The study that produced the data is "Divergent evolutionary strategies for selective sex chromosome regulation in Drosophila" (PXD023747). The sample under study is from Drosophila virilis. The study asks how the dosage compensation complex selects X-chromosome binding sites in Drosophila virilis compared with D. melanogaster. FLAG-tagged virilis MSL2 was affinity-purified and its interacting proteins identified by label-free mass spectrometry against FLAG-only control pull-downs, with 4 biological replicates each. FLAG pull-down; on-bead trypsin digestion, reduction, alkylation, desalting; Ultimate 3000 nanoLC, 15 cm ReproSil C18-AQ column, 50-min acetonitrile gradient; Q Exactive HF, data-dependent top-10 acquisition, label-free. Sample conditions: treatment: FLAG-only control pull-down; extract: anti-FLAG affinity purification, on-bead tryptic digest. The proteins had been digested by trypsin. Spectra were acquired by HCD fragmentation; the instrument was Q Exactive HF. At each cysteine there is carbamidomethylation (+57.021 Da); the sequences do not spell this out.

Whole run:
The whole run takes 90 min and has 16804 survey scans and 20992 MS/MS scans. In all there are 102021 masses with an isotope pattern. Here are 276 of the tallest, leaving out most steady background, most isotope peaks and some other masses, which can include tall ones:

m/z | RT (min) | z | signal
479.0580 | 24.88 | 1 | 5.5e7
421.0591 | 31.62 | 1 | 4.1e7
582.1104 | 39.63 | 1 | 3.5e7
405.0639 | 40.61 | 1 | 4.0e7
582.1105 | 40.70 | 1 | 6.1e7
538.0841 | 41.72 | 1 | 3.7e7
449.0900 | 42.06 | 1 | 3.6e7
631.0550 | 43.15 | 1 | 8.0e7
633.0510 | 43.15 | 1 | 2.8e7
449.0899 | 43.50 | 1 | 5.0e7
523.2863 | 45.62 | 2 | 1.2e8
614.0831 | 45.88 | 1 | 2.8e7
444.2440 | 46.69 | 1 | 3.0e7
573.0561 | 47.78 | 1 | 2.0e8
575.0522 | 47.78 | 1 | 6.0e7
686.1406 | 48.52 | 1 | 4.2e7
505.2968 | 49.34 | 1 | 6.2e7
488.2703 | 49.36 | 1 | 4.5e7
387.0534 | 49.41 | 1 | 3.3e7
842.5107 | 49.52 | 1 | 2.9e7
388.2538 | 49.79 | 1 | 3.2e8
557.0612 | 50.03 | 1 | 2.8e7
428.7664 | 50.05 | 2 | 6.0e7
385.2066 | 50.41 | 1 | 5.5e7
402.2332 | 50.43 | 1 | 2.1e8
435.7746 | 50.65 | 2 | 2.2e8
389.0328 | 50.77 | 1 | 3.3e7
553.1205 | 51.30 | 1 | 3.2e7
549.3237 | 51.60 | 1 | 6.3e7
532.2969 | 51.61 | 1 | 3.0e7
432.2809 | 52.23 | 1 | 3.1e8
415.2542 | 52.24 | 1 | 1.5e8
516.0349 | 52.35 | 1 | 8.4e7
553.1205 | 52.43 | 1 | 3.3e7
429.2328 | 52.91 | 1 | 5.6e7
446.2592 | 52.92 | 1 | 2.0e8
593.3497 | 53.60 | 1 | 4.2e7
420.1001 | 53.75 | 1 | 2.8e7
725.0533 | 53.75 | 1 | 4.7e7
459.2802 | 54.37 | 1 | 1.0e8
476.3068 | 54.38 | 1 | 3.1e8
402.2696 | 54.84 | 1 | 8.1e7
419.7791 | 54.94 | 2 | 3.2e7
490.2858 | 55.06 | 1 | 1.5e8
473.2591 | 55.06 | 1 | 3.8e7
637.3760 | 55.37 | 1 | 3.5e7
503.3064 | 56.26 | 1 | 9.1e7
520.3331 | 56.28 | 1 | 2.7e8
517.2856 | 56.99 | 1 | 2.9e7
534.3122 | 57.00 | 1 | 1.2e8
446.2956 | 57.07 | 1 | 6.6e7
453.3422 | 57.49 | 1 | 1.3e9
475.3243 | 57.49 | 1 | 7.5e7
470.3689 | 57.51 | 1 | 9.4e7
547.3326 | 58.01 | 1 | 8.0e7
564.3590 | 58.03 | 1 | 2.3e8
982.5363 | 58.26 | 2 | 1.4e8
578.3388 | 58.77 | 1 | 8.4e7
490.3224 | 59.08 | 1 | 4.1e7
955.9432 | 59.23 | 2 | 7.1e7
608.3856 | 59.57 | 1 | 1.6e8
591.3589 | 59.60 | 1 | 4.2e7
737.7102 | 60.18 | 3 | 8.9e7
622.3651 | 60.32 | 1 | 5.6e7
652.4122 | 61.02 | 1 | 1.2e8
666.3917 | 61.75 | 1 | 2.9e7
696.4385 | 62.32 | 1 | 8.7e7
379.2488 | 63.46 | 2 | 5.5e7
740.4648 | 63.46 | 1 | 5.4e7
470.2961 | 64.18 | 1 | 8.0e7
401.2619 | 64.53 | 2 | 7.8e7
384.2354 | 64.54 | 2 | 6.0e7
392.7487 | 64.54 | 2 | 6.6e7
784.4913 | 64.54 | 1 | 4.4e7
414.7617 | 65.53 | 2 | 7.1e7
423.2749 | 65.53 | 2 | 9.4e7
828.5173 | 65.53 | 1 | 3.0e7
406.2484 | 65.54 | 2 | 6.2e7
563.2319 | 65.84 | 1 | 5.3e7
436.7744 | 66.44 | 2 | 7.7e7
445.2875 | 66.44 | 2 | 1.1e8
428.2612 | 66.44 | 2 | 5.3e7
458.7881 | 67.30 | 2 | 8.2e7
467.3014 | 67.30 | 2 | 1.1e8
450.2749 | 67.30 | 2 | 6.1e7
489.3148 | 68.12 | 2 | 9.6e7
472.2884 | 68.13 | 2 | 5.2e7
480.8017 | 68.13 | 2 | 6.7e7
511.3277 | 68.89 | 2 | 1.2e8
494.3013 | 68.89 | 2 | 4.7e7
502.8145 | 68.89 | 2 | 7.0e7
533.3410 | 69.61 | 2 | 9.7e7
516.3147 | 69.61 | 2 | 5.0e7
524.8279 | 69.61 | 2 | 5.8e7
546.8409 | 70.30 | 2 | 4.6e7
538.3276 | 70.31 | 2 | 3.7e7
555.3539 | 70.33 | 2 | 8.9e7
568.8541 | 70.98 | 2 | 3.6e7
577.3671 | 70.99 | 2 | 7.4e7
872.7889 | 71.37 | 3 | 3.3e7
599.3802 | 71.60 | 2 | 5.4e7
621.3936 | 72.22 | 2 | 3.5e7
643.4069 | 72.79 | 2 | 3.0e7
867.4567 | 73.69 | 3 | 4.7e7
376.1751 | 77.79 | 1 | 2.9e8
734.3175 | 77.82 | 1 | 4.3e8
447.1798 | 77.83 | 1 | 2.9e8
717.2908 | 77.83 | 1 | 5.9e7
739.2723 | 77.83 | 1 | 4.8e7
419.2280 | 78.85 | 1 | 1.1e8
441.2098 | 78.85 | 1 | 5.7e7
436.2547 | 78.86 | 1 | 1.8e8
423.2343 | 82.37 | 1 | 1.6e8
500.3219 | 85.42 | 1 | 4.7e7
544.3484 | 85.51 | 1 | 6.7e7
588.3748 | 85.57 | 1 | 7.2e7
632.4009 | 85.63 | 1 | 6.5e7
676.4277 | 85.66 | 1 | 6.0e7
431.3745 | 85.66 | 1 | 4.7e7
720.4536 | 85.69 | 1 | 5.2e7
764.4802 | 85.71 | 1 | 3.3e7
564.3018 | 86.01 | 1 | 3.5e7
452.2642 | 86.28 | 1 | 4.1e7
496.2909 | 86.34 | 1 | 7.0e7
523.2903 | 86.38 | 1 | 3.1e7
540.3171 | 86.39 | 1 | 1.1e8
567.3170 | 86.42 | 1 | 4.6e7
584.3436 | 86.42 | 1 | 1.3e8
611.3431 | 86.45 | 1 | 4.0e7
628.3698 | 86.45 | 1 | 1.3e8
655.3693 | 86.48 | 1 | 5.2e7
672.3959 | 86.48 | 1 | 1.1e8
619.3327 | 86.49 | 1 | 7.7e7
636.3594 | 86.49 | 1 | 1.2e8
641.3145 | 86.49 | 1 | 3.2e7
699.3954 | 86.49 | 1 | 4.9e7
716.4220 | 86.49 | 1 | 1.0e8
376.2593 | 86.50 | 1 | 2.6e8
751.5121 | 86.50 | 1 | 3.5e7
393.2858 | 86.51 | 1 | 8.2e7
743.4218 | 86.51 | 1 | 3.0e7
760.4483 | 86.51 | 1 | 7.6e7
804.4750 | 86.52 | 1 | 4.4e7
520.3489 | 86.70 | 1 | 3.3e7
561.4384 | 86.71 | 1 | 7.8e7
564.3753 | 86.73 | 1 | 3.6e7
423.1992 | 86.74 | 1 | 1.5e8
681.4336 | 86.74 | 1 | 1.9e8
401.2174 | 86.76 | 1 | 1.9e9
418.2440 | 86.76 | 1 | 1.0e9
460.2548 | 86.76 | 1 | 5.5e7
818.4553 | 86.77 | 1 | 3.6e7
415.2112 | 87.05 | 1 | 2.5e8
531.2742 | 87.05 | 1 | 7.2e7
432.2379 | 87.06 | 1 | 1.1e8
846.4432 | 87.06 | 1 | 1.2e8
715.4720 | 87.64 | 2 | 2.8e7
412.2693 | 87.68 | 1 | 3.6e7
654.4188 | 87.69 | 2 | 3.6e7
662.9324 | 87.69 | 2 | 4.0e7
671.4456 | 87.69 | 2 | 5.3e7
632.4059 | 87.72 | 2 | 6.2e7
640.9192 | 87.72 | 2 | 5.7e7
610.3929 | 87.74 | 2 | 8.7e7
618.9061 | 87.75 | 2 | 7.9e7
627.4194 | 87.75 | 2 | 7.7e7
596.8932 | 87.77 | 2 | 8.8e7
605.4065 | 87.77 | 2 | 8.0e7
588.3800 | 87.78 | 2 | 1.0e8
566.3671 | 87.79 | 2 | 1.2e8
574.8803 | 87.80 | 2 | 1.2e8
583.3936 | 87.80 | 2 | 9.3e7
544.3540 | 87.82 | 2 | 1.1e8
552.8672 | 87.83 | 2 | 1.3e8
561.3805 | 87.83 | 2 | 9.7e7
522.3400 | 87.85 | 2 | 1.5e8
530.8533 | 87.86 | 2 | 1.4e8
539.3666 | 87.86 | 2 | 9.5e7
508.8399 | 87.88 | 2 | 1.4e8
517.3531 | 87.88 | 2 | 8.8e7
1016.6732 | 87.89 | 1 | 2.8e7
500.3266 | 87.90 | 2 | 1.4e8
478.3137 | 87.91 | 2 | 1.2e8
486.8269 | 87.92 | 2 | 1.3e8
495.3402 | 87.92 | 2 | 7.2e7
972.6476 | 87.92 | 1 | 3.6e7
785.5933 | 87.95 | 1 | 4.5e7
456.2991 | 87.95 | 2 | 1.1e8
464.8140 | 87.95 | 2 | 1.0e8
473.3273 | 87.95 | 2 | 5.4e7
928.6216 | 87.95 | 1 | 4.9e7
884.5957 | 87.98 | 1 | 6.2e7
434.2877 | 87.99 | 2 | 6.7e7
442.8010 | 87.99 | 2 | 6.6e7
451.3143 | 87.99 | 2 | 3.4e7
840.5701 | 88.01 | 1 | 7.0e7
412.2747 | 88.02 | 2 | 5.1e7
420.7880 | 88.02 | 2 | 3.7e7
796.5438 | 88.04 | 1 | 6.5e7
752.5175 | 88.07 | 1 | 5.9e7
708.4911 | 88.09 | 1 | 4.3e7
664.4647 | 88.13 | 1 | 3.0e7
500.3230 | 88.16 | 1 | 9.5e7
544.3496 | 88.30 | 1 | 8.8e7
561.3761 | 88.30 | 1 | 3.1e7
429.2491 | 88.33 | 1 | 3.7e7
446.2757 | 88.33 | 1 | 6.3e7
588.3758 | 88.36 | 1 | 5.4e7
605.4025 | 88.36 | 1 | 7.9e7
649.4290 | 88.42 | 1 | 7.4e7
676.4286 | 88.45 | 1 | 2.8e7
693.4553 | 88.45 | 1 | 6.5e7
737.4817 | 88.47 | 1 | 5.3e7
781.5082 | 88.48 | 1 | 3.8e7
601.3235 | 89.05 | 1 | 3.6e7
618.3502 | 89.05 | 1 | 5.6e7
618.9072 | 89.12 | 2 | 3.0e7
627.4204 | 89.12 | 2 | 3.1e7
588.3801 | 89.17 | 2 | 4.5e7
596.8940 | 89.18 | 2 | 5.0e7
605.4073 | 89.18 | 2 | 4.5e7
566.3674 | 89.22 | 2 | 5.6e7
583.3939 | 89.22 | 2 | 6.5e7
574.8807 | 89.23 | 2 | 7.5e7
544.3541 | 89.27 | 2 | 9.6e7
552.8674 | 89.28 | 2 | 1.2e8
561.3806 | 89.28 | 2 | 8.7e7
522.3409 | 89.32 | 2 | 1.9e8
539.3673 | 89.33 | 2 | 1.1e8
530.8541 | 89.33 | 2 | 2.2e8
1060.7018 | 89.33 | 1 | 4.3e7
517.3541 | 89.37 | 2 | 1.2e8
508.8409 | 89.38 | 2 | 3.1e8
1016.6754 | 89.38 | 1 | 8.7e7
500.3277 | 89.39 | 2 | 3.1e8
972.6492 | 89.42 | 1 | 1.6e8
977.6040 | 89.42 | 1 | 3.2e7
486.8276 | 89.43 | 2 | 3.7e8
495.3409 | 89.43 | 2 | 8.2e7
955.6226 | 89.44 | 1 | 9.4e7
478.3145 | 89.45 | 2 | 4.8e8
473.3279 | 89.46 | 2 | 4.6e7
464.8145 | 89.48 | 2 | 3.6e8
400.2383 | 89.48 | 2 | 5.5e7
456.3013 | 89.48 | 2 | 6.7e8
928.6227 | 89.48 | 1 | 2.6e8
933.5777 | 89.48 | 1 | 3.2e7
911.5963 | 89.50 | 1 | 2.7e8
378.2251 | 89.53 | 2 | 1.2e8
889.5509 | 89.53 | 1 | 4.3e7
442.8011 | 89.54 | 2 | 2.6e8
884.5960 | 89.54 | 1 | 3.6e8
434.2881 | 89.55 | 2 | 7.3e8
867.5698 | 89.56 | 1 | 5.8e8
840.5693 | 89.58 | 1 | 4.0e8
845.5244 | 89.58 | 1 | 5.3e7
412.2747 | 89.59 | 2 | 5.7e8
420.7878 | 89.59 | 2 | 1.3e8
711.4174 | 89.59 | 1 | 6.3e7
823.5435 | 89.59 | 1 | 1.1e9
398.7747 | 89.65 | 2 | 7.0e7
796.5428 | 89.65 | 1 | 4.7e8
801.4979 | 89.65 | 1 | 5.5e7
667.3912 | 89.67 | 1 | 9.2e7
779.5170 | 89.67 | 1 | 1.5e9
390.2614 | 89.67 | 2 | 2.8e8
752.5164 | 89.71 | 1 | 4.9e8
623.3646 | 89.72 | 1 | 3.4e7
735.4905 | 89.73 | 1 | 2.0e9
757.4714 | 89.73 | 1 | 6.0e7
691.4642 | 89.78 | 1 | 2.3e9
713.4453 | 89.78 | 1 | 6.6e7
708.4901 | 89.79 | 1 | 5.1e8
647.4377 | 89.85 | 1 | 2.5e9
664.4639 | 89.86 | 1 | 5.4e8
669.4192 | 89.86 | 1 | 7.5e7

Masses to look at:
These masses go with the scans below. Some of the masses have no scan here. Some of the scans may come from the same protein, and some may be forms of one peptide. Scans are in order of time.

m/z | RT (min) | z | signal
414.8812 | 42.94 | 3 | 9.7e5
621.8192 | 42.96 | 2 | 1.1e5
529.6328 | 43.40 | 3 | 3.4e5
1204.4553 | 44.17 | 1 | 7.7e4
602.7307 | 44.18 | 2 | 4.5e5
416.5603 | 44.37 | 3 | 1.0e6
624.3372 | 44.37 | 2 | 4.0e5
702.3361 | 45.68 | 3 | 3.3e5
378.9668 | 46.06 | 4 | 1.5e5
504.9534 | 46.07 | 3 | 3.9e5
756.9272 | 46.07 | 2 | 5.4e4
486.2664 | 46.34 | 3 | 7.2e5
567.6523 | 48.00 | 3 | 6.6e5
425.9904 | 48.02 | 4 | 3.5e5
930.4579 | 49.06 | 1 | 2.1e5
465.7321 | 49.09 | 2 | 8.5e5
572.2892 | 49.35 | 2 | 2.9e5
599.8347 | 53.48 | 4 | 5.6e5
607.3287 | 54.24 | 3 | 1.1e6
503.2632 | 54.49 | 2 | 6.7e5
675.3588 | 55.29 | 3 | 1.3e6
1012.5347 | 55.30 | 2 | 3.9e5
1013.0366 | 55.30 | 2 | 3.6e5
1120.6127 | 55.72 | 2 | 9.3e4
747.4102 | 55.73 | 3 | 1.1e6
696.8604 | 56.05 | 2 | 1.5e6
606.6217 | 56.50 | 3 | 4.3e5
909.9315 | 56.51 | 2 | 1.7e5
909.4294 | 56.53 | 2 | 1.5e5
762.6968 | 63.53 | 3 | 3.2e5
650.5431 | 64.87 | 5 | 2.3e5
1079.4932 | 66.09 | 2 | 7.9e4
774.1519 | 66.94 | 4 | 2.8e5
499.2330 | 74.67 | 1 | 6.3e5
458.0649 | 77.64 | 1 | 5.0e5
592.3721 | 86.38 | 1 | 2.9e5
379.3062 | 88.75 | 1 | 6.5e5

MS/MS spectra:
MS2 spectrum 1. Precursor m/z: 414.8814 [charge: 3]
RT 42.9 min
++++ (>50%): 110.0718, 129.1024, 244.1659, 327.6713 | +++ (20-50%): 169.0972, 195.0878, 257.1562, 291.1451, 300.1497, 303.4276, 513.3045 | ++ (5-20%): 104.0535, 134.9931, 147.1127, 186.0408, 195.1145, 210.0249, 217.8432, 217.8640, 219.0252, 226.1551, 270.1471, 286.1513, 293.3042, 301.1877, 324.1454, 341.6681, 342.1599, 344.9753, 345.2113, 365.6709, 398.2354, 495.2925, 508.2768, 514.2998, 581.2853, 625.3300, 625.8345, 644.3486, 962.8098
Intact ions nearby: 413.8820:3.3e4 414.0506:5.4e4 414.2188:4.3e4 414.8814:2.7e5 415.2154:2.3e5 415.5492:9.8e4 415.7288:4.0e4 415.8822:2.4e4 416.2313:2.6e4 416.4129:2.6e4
Peptide candidates:
1. HGFKEMPATPK - 0.99
Source protein: Uncharacterized protein, isoform A (Dvir\GJ23558, B4LW50)
Marked peaks:
ion	m/z
y1	147.1127
y2	244.1659
y3	345.2113
y5	513.3045
y5^2	257.1562
y6	644.3486
b2	195.0878
b3	342.1599
b5^2	300.1497
b6^2	365.6709
y1-H2O	129.1024
y2-H2O	226.1551
y4-H2O	398.2354
y5-H2O	495.2925
b3-H2O	324.1454
b5-H2O	581.2853
b5-H2O^2	291.1451
internal-PA	169.0972
internal-PAT	270.1471
M immonium	104.0535
H immonium	110.0718

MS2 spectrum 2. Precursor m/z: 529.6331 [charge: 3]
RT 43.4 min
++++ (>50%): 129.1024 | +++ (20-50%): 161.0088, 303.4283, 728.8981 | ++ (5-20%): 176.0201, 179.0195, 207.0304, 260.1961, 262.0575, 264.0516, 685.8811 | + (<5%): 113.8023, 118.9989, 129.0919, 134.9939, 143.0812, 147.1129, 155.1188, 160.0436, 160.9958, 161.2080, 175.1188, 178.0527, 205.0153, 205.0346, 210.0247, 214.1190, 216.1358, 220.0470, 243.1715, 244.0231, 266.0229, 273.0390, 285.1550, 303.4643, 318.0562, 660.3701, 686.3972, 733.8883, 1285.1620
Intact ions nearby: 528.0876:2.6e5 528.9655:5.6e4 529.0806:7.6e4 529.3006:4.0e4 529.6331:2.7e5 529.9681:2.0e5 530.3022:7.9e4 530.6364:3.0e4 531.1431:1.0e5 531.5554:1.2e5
Peptide candidates:
1. KSTAVRNPATEAALR at M+2 - 0.75
Source protein: Uncharacterized protein, isoform A (Dvir\GJ23558, B4LW50), if the peptide is right
Marked peaks:
ion	m/z
y1	175.1188
y6	660.3701
y14^2	728.8981
b2	216.1358

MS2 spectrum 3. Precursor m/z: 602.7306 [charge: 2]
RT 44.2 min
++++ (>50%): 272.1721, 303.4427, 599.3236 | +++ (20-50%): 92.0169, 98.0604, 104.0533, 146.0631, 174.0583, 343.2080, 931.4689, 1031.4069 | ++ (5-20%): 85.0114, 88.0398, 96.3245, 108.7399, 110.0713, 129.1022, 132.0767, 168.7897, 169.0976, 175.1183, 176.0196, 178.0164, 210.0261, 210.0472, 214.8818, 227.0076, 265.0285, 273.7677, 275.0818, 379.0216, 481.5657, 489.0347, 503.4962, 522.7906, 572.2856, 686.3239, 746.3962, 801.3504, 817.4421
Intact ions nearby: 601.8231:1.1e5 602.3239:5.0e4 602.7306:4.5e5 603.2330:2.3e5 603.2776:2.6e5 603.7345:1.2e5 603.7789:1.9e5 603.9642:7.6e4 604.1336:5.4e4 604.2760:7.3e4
Peptide candidates:
1. (+42.01)-MDDDNNDAPR - 0.98
Source protein: Uncharacterized protein, isoform A (Dvir\GJ23558, B4LW50)
Marked peaks:
ion	m/z
y1	175.1183
y2	272.1721
y3	343.2080
y5	572.2856
y6	686.3239
y7	801.3504
y9	1031.4069
b1	174.0583
a1	146.0631
D immonium	88.0398
M immonium	104.0533

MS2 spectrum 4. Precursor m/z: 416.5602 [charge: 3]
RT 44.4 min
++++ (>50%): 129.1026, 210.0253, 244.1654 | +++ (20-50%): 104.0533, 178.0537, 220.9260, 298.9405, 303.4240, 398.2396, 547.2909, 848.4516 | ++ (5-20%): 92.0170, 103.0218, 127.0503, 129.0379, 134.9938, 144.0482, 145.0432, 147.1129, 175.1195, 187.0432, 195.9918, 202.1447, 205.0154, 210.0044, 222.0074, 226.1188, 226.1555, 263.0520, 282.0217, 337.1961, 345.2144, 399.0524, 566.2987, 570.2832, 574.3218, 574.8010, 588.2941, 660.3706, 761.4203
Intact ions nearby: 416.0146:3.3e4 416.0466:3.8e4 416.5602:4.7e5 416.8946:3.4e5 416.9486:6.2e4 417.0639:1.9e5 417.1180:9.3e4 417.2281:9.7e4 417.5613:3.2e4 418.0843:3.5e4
Peptide candidates:
1. VGDKSTLMATPK - 0.99
Source protein: Uncharacterized protein, isoform A (Dvir\GJ23558, B4LW50)
Marked peaks:
ion	m/z
y1	147.1129
y2	244.1654
y3	345.2144
y5	547.2909
y6	660.3706
y7	761.4203
y8	848.4516
y11^2	574.8010
b6	588.2941
y2-H2O	226.1555
y4-H2O	398.2396
y11-NH3^2	566.2987
b6-H2O	570.2832
a2	129.1026
M immonium	104.0533

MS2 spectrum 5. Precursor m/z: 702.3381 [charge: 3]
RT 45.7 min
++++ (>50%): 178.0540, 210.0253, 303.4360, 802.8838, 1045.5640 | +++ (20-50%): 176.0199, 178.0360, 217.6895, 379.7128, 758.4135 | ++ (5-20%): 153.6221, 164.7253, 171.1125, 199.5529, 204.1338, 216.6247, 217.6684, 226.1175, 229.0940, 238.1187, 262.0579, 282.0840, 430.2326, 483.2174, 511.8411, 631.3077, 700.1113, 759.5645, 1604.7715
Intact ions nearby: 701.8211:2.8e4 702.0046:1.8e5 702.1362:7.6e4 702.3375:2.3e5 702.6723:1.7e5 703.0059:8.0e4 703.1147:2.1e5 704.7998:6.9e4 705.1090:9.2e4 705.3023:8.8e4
Peptide candidates:
1. AVNNTPQQEFDTKNSPEGK at M+1 - 0.90
Source protein: Uncharacterized protein, isoform A (Dvir\GJ23558, B4LW50)
Marked peaks:
ion	m/z
y2	204.1338
y4	430.2326
y6	631.3077
y14	1604.7715
y14^2	802.8838
b2	171.1125
b5-NH3	483.2174

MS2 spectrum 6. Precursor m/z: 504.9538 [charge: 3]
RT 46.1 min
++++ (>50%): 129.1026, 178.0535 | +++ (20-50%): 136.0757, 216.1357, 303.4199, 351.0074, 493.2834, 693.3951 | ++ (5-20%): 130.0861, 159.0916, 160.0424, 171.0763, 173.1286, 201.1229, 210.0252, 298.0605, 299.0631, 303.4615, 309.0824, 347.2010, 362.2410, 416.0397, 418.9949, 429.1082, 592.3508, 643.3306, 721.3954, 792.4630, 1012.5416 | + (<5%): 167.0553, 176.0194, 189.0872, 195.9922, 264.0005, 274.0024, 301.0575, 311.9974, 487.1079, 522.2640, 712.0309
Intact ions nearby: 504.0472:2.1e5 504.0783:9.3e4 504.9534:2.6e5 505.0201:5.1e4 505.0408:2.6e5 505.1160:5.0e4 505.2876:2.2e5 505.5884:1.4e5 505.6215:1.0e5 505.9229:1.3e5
Peptide candidates:
1. IKTSAGYVTVMSKK - 0.90
Source protein: Uncharacterized protein, isoform A (Dvir\GJ23558, B4LW50)
Marked peaks:
ion	m/z
y3	362.2410
y4	493.2834
y5	592.3508
y6	693.3951
y6^2	347.2010
y7	792.4630
y9	1012.5416
b7	721.3954
y1-H2O	129.1026
y1-NH3	130.0861
Y immonium	136.0757

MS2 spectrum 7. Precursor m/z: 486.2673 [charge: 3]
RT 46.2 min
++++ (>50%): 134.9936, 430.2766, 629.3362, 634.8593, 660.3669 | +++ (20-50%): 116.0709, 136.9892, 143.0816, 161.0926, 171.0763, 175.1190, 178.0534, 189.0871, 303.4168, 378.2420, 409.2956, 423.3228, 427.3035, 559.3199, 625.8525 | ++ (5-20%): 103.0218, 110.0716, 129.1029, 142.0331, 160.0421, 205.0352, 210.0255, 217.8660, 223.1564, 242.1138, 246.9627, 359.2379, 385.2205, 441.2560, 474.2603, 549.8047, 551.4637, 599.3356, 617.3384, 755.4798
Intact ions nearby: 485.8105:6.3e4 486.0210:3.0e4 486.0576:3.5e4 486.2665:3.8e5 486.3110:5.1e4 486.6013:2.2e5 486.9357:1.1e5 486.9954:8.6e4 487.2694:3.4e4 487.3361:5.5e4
Peptide candidates:
1. STAVRNPATEAALR - 0.99
Source protein: Uncharacterized protein, isoform A (Dvir\GJ23558, B4LW50)
Marked peaks:
ion	m/z
y1	175.1190
y3	359.2379
y4	430.2766
y5	559.3199
y6	660.3669
y10^2	549.8047
y11^2	599.3356
y12^2	634.8593
b2	189.0871
b6	629.3362
y12-H2O^2	625.8525
b2-H2O	171.0763
b3-H2O	242.1138
a2	161.0926
internal-AA	143.0816
internal-AVRN	441.2560

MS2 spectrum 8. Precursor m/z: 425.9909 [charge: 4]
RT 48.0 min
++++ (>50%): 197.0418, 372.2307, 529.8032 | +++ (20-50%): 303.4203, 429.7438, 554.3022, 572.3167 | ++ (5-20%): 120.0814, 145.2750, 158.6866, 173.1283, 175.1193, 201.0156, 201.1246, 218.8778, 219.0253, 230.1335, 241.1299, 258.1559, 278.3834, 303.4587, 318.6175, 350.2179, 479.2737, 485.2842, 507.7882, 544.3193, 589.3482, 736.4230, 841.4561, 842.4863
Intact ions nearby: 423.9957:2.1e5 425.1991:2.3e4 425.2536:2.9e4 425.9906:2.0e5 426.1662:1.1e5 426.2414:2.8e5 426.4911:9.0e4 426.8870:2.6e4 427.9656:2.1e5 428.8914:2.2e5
Peptide candidates:
1. TRLNSATVDLRTPTR - 0.99
Source protein: Uncharacterized protein, isoform A (Dvir\GJ23558, B4LW50)
Marked peaks:
ion	m/z
y1	175.1193
y6^2	372.2307
y7^2	429.7438
y8^2	479.2737
y9^2	529.8032
b2	258.1559
b4	485.2842
b5	572.3167
y7-NH3	841.4561
b2-NH3	241.1299
b5-H2O	554.3022
a5	544.3193
internal-TV-CO	173.1283
internal-TV	201.1246

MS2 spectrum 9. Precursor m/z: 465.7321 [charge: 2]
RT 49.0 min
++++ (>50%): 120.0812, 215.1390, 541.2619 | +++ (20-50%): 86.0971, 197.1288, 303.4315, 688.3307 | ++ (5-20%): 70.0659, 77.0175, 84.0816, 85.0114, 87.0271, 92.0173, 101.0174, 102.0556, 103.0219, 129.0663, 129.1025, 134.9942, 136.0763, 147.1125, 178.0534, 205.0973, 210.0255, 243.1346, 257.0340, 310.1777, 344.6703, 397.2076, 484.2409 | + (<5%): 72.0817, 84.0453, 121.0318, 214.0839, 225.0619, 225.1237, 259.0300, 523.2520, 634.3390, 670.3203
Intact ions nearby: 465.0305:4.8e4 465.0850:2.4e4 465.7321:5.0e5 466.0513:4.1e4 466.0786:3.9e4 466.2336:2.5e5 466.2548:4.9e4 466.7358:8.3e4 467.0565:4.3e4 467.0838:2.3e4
Peptide candidates:
1. EIFGSSYK - 0.98
Source protein: Uncharacterized protein, isoform A (Dvir\GJ23558, B4LW50)
Marked peaks:
ion	m/z
y1	147.1125
y2	310.1777
y3	397.2076
y4	484.2409
y5	541.2619
y6	688.3307
y6^2	344.6703
b2	243.1346
y1-H2O	129.1025
y5-H2O	523.2520
y6-H2O	670.3203
b2-H2O	225.1237
a1	102.0556
a2	215.1390
internal-FG	205.0973
E-H2O immonium	84.0453
K-NH3 immonium	84.0816
L/I immonium	86.0971
F immonium	120.0812
Y immonium	136.0763

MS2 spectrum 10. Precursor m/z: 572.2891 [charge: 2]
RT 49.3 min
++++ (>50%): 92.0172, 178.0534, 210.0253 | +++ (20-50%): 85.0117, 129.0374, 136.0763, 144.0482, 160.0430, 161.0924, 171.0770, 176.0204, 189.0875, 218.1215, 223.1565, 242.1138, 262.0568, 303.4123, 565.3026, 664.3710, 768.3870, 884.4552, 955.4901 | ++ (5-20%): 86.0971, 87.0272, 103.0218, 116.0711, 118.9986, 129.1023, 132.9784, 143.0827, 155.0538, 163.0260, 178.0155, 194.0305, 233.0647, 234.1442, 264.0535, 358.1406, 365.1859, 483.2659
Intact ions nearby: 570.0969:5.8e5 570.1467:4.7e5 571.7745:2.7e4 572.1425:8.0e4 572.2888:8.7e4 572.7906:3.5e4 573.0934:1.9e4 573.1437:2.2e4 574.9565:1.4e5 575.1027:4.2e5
Peptide candidates:
1. TSAGYVTVMSK - 0.99
Source protein: Uncharacterized protein, isoform A (Dvir\GJ23558, B4LW50)
Marked peaks:
ion	m/z
y2	234.1442
y3	365.1859
y5	565.3026
y6	664.3710
y8	884.4552
y9	955.4901
b2	189.0875
y1-H2O	129.1023
b2-H2O	171.0770
b3-H2O	242.1138
a2	161.0924
Y immonium	136.0763

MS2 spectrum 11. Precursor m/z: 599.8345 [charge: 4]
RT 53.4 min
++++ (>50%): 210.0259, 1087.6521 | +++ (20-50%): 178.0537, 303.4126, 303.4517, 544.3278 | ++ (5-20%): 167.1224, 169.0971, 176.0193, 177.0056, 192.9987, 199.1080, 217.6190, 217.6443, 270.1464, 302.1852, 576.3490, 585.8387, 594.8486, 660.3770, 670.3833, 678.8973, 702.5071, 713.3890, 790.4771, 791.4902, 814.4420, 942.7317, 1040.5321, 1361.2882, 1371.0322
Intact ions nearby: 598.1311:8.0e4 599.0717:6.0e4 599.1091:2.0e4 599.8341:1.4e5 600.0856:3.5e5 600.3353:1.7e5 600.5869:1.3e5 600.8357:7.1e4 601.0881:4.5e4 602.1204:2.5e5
Peptide candidates:
1. LSVARGETPEPATPTVTLSSVKR - 0.90
Source protein: Uncharacterized protein, isoform A (Dvir\GJ23558, B4LW50)
Marked peaks:
ion	m/z
y5	576.3490
y7	790.4771
y10	1087.6521
y10^2	544.3278
y11^2	594.8486
y13^2	678.8973
b7	713.3890
b8	814.4420
b10	1040.5321
y11-H2O^2	585.8387
y13-NH3^2	670.3833
internal-PAT	270.1464

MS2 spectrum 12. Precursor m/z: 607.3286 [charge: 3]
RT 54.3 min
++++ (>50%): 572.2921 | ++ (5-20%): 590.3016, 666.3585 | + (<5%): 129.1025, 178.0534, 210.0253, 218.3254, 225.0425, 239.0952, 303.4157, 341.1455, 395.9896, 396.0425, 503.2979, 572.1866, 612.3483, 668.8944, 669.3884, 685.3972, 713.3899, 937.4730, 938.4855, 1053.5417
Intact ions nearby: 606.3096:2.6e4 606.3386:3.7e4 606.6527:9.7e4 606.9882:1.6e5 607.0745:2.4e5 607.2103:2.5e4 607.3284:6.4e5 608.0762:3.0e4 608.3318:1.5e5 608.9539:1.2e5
Peptide candidates:
1. TPARVSTPAGDVYSLAGR at M+2 - 0.90
Source protein: Uncharacterized protein, isoform A (Dvir\GJ23558, B4LW50)
Marked peaks:
ion	m/z
y5	503.2979
y6	666.3585
y9	937.4730
b6	612.3483
b7	713.3899
b11	1053.5417
a7	685.3972

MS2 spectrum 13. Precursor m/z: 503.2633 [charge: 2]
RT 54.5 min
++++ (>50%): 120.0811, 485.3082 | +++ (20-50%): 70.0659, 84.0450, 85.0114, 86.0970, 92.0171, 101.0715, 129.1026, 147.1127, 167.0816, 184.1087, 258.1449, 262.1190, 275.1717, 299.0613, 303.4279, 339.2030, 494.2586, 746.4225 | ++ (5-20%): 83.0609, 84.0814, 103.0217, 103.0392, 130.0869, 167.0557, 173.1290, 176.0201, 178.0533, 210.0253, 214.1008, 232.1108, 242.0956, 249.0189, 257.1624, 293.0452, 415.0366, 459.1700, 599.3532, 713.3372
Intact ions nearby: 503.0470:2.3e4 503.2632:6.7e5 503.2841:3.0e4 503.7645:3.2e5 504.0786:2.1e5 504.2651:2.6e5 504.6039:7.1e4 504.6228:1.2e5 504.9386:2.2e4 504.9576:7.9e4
Peptide candidates:
1. QMFNPLQK - 0.99
Source protein: Uncharacterized protein, isoform A (Dvir\GJ23558, B4LW50)
Marked peaks:
ion	m/z
y1	147.1127
y2	275.1717
y4	485.3082
y5	599.3532
y6	746.4225
y1-H2O	129.1026
y1-NH3	130.0869
y2-H2O	257.1624
y2-NH3	258.1449
b2-H2O	242.0956
b6-H2O	713.3372
a1	101.0715
a2	232.1108
prec-H2O^2	494.2586
internal-FN	262.1190
internal-PLQ	339.2030
P immonium	70.0659
Q-NH3 immonium	84.0450
K-NH3 immonium	84.0814
L/I immonium	86.0970
F immonium	120.0811

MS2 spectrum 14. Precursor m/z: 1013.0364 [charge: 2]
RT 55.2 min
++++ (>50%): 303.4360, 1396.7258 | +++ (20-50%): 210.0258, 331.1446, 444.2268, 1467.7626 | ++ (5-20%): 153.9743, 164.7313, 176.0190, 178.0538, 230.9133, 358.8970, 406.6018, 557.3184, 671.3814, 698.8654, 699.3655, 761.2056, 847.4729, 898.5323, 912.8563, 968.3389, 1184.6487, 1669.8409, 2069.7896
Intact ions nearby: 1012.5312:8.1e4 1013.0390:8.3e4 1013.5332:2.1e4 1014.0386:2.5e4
Peptide candidates:
1. AMQLLAPDAANKEPQSLAR at M+1 - 0.90
Source protein: Uncharacterized protein, isoform A (Dvir\GJ23558, B4LW50)
Marked peaks:
ion	m/z
y6	671.3814
y11	1184.6487
y13	1396.7258
y13^2	698.8654
y14	1467.7626
y16^2	847.4729
b3	331.1446
b4	444.2268
b5	557.3184
y13^2 iso1	699.3655

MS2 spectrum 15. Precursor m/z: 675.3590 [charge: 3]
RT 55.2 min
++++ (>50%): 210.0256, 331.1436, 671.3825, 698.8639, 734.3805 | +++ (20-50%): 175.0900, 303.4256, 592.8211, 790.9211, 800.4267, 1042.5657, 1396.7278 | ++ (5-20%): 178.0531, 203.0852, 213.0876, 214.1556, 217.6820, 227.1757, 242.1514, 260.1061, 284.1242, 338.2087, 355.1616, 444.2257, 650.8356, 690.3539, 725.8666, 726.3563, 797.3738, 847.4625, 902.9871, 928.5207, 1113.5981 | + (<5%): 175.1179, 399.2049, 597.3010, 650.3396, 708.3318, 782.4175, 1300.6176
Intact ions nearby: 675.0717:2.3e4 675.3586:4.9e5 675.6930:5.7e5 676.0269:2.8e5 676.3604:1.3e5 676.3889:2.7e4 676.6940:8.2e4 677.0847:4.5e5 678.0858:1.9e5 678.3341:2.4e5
Peptide candidates:
1. AMQLLAPDAANKEPQSLAR - 0.99
Source protein: Uncharacterized protein, isoform A (Dvir\GJ23558, B4LW50)
Marked peaks:
ion	m/z
y1	175.1179
y6	671.3825
y7	800.4267
y8	928.5207
y9	1042.5657
y10	1113.5981
y11^2	592.8211
y12^2	650.3396
y13	1396.7278
y13^2	698.8639
y14^2	734.3805
y15^2	790.9211
y16^2	847.4625
b2	203.0852
b3	331.1436
b4	444.2257
b14^2	725.8666
y7-H2O	782.4175
y13-NH3^2	690.3539
y17-NH3^2	902.9871
a2	175.0900
internal-PD	213.0876
internal-QL-CO	214.1556
internal-LL	227.1757
internal-QL	242.1514
internal-MQ	260.1061
internal-APD	284.1242
internal-EPQ	355.1616
internal-PDAANK	597.3010
y12^2 iso1	650.8356

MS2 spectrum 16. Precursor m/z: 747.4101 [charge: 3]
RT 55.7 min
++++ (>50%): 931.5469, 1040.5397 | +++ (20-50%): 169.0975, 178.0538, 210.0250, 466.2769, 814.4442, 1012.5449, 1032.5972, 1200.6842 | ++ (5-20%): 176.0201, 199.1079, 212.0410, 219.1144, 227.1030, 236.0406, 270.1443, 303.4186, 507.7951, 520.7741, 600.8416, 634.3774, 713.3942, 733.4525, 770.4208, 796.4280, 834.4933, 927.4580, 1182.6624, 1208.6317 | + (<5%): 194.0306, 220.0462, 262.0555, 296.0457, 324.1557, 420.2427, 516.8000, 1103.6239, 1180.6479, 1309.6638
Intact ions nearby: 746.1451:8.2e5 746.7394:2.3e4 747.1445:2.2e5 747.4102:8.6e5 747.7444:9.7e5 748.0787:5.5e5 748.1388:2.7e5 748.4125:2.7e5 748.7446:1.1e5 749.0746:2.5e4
Against scan 11, this peptide measures about 156.10 Da lighter. Shared peaks include scan 11's b7, b8 and b10. Shifted by that mass, divided by the ion's charge: scan 11's y5 to 420.2427 (y4 here), y7 to 634.3774 (y6 here), y10 to 931.5469 (y9 here), y10^2 to 466.2769 (y9^2 here), y11^2 to 516.8000 (y10^2 here).
Peptide candidates:
1. LSVARGETPEPATPTVTLSSVK - 0.90
Source protein: Uncharacterized protein, isoform A (Dvir\GJ23558, B4LW50)
Marked peaks:
ion	m/z
y4	420.2427
y6	634.3774
y7	733.4525
y8	834.4933
y9	931.5469
y9^2	466.2769
y10	1032.5972
y10^2	516.8000
y11	1103.6239
y12	1200.6842
y12^2	600.8416
b7	713.3942
b8	814.4442
b10	1040.5397
b10^2	520.7741
b12	1208.6317
b13	1309.6638
y10-H2O^2	507.7951
y12-H2O	1182.6624
b8-H2O	796.4280
a10	1012.5449
internal-PA	169.0975
internal-TP	199.1079
internal-PE	227.1030
internal-PAT	270.1443
internal-PEP	324.1557

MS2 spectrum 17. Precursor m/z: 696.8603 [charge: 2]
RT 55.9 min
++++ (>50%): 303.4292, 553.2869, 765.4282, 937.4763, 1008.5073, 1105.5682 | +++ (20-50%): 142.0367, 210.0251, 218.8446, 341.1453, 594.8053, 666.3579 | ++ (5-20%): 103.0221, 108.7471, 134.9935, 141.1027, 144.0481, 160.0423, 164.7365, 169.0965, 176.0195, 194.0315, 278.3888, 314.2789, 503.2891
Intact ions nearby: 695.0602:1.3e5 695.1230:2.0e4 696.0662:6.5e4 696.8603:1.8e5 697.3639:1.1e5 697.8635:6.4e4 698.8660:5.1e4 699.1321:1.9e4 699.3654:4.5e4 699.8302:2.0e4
Peptide candidates:
1. VSTPAGDVYSLAGR - 0.90
Source protein: Uncharacterized protein, isoform A (Dvir\GJ23558, B4LW50)
Marked peaks:
ion	m/z
y6	666.3579
y7	765.4282
y9	937.4763
y10	1008.5073
y11	1105.5682
y11^2	553.2869
y12-H2O^2	594.8053
b2-H2O	169.0965
internal-PAGD	341.1453

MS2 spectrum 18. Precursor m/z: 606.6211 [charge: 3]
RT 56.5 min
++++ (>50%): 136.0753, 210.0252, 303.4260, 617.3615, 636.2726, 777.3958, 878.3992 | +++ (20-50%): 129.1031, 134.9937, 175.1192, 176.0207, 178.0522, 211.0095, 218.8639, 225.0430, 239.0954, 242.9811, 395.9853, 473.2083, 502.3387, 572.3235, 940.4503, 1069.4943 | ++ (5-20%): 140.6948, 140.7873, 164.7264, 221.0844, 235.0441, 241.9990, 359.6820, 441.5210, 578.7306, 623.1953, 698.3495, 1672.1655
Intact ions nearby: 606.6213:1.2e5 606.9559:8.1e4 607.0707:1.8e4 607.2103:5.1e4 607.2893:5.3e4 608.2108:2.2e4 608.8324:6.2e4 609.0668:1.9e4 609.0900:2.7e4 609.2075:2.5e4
Peptide candidates:
1. SRNDYIEYCDTLIR - 0.99
Source protein: Uncharacterized protein, isoform A (Dvir\GJ23558, B4LW50)
Marked peaks:
ion	m/z
y1	175.1192
y4	502.3387
y5	617.3615
y6	777.3958
y7	940.4503
y8	1069.4943
b4	473.2083
b5	636.2726
b7	878.3992
Y immonium	136.0753

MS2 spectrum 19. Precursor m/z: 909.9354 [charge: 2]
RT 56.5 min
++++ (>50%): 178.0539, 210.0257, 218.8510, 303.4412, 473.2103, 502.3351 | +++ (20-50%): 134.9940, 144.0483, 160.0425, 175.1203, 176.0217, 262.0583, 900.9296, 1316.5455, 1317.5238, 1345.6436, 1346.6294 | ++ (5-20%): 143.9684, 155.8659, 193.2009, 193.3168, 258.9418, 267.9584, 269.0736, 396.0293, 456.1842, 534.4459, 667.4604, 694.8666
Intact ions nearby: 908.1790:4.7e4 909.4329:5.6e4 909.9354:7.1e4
Peptide candidates:
1. SRNDYIEYCDTLIR at M+1 - 0.60
Source protein: Uncharacterized protein, isoform A (Dvir\GJ23558, B4LW50), if the peptide is right
Marked peaks:
ion	m/z
y1	175.1203
y4	502.3351
y10	1345.6436
b4	473.2103
b4-NH3	456.1842

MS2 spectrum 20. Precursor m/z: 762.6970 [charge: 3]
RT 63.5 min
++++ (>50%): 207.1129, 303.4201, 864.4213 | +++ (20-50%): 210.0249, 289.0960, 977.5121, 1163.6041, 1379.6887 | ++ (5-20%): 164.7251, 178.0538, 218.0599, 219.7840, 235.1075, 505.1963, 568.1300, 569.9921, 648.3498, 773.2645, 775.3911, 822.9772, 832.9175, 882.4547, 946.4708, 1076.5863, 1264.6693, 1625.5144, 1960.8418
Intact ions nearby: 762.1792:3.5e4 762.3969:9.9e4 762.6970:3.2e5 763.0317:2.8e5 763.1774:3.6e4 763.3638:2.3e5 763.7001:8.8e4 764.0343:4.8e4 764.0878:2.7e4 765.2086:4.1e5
Peptide candidates:
1. SFCGAVDGLDTSVLSEMQNKK - 0.99
Source protein: Uncharacterized protein, isoform A (Dvir\GJ23558, B4LW50)
Marked peaks:
ion	m/z
y5	648.3498
y7	864.4213
y8	977.5121
y9	1076.5863
y10	1163.6041
y11	1264.6693
y12	1379.6887
y14^2	775.3911
y15^2	832.9175
y16^2	882.4547
y18^2	946.4708
b2	235.1075
b5-H2O	505.1963
a2	207.1129
internal-CG	218.0599
internal-CGA	289.0960

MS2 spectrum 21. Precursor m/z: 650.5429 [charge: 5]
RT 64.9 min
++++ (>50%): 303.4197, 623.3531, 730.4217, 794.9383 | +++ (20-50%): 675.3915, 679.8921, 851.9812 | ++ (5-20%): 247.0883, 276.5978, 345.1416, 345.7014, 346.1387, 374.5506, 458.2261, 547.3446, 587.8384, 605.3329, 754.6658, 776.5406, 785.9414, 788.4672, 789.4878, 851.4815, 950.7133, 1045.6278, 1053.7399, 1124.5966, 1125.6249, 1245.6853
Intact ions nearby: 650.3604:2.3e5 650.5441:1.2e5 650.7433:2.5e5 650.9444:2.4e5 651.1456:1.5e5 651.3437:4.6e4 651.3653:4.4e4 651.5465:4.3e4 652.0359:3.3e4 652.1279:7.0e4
Peptide candidates:
1. SEQLNSDVKPSQSFIETLAEEKIQLMKR - 0.90
Source protein: Uncharacterized protein, isoform A (Dvir\GJ23558, B4LW50)
Marked peaks:
ion	m/z
y4	547.3446
y5	675.3915
y6	788.4672
y8	1045.6278
y9^2	587.8384
y10	1245.6853
y10^2	623.3531
y11^2	679.8921
y12^2	730.4217
y13^2	794.9383
y14^2	851.4815
y19^2	1124.5966
b3	345.1416
b4	458.2261
y13-H2O^2	785.9414

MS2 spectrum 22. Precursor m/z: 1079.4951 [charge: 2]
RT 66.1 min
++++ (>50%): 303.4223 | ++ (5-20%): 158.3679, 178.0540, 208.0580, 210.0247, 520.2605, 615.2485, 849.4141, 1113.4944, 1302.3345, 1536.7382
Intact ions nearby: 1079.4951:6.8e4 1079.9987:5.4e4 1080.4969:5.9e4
Peptide candidates:
1. SFCGAVDGLDTSVLSEMQNK - 0.60
Source protein: Uncharacterized protein, isoform A (Dvir\GJ23558, B4LW50), if the peptide is right
Marked peaks:
ion	m/z
y4	520.2605
y7	849.4141
y14	1536.7382

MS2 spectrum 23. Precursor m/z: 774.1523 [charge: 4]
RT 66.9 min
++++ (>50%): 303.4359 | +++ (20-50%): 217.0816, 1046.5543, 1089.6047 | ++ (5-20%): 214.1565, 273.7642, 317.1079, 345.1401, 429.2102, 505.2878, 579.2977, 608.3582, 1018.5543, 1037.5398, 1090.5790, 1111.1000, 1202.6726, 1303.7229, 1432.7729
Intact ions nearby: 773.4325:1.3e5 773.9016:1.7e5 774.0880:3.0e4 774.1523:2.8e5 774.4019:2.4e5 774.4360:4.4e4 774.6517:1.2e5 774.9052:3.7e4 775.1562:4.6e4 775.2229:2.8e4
Peptide candidates:
1. SEQLNSDVKPSQSFIETLAEEKIQLMK at M+1 - 0.85
Source protein: Uncharacterized protein, isoform A (Dvir\GJ23558, B4LW50)
Marked peaks:
ion	m/z
y8	1018.5543
y9	1089.6047
y10	1202.6726
y11	1303.7229
y12	1432.7729
y18^2	1046.5543
b2	217.0816
b3	345.1401
y18-H2O^2	1037.5398
internal-NSD	317.1079

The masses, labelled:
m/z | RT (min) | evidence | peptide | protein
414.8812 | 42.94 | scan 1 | HGFKEMPATPK | Uncharacterized protein, isoform A (B4LW50)
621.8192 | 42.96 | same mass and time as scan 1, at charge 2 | HGFKEMPATPK | Uncharacterized protein, isoform A (B4LW50)
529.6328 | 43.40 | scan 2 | KSTAVRNPATEAALR at M+2 (uncertain) | Uncharacterized protein, isoform A (B4LW50), if the peptide is right
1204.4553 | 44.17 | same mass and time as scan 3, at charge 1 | (+42.01)-MDDDNNDAPR | Uncharacterized protein, isoform A (B4LW50)
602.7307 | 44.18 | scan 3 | (+42.01)-MDDDNNDAPR | Uncharacterized protein, isoform A (B4LW50)
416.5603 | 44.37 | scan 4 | VGDKSTLMATPK | Uncharacterized protein, isoform A (B4LW50)
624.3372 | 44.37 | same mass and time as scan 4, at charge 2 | VGDKSTLMATPK | Uncharacterized protein, isoform A (B4LW50)
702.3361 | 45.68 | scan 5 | AVNNTPQQEFDTKNSPEGK at M+1 | Uncharacterized protein, isoform A (B4LW50)
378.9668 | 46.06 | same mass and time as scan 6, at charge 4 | IKTSAGYVTVMSKK | Uncharacterized protein, isoform A (B4LW50)
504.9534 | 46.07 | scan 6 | IKTSAGYVTVMSKK | Uncharacterized protein, isoform A (B4LW50)
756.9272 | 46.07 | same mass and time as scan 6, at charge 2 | IKTSAGYVTVMSKK | Uncharacterized protein, isoform A (B4LW50)
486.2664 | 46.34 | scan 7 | STAVRNPATEAALR | Uncharacterized protein, isoform A (B4LW50)
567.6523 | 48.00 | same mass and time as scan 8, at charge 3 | TRLNSATVDLRTPTR | Uncharacterized protein, isoform A (B4LW50)
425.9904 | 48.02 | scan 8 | TRLNSATVDLRTPTR | Uncharacterized protein, isoform A (B4LW50)
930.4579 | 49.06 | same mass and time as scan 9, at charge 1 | EIFGSSYK | Uncharacterized protein, isoform A (B4LW50)
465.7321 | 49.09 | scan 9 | EIFGSSYK | Uncharacterized protein, isoform A (B4LW50)
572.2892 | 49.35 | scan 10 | TSAGYVTVMSK | Uncharacterized protein, isoform A (B4LW50)
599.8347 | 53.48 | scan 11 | LSVARGETPEPATPTVTLSSVKR | Uncharacterized protein, isoform A (B4LW50)
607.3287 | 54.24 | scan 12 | TPARVSTPAGDVYSLAGR at M+2 | Uncharacterized protein, isoform A (B4LW50)
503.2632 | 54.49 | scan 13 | QMFNPLQK | Uncharacterized protein, isoform A (B4LW50)
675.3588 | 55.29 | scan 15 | AMQLLAPDAANKEPQSLAR | Uncharacterized protein, isoform A (B4LW50)
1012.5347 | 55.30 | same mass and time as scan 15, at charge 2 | AMQLLAPDAANKEPQSLAR | Uncharacterized protein, isoform A (B4LW50)
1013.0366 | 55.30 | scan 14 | AMQLLAPDAANKEPQSLAR at M+1 | Uncharacterized protein, isoform A (B4LW50)
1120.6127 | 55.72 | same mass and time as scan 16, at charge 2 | LSVARGETPEPATPTVTLSSVK | Uncharacterized protein, isoform A (B4LW50)
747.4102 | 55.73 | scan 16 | LSVARGETPEPATPTVTLSSVK | Uncharacterized protein, isoform A (B4LW50)
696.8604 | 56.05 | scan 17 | VSTPAGDVYSLAGR | Uncharacterized protein, isoform A (B4LW50)
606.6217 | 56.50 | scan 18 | SRNDYIEYCDTLIR | Uncharacterized protein, isoform A (B4LW50)
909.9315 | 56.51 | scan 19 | SRNDYIEYCDTLIR at M+1 (uncertain) | Uncharacterized protein, isoform A (B4LW50), if the peptide is right
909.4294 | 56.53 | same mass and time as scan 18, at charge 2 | SRNDYIEYCDTLIR | Uncharacterized protein, isoform A (B4LW50)
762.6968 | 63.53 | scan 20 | SFCGAVDGLDTSVLSEMQNKK | Uncharacterized protein, isoform A (B4LW50)
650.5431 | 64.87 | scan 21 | SEQLNSDVKPSQSFIETLAEEKIQLMKR | Uncharacterized protein, isoform A (B4LW50)
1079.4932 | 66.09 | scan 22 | SFCGAVDGLDTSVLSEMQNK (uncertain) | Uncharacterized protein, isoform A (B4LW50), if the peptide is right
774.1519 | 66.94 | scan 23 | SEQLNSDVKPSQSFIETLAEEKIQLMK at M+1 | Uncharacterized protein, isoform A (B4LW50)
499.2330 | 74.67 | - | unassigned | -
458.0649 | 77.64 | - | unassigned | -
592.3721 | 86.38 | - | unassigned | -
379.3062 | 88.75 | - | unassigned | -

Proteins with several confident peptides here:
- Scans 1, 3, 4, 5, 6, 7, 8, 9, 10, 11, 12, 13, 14, 15, 16, 17, 18, 20, 21 and 23: 19 peptides of Uncharacterized protein, isoform A (Dvir\GJ23558, B4LW50). These scans cover residues 1-10, 48-62, 66-88, 173-191, 232-243, 378-395, 903-910, 936-963, 969-989, 1038-1051, 1125-1143, 1193-1206, 1244-1254, 1260-1273 and 1277-1284 of its 1284 residues. Scans 2, 19 and 22 may belong here too.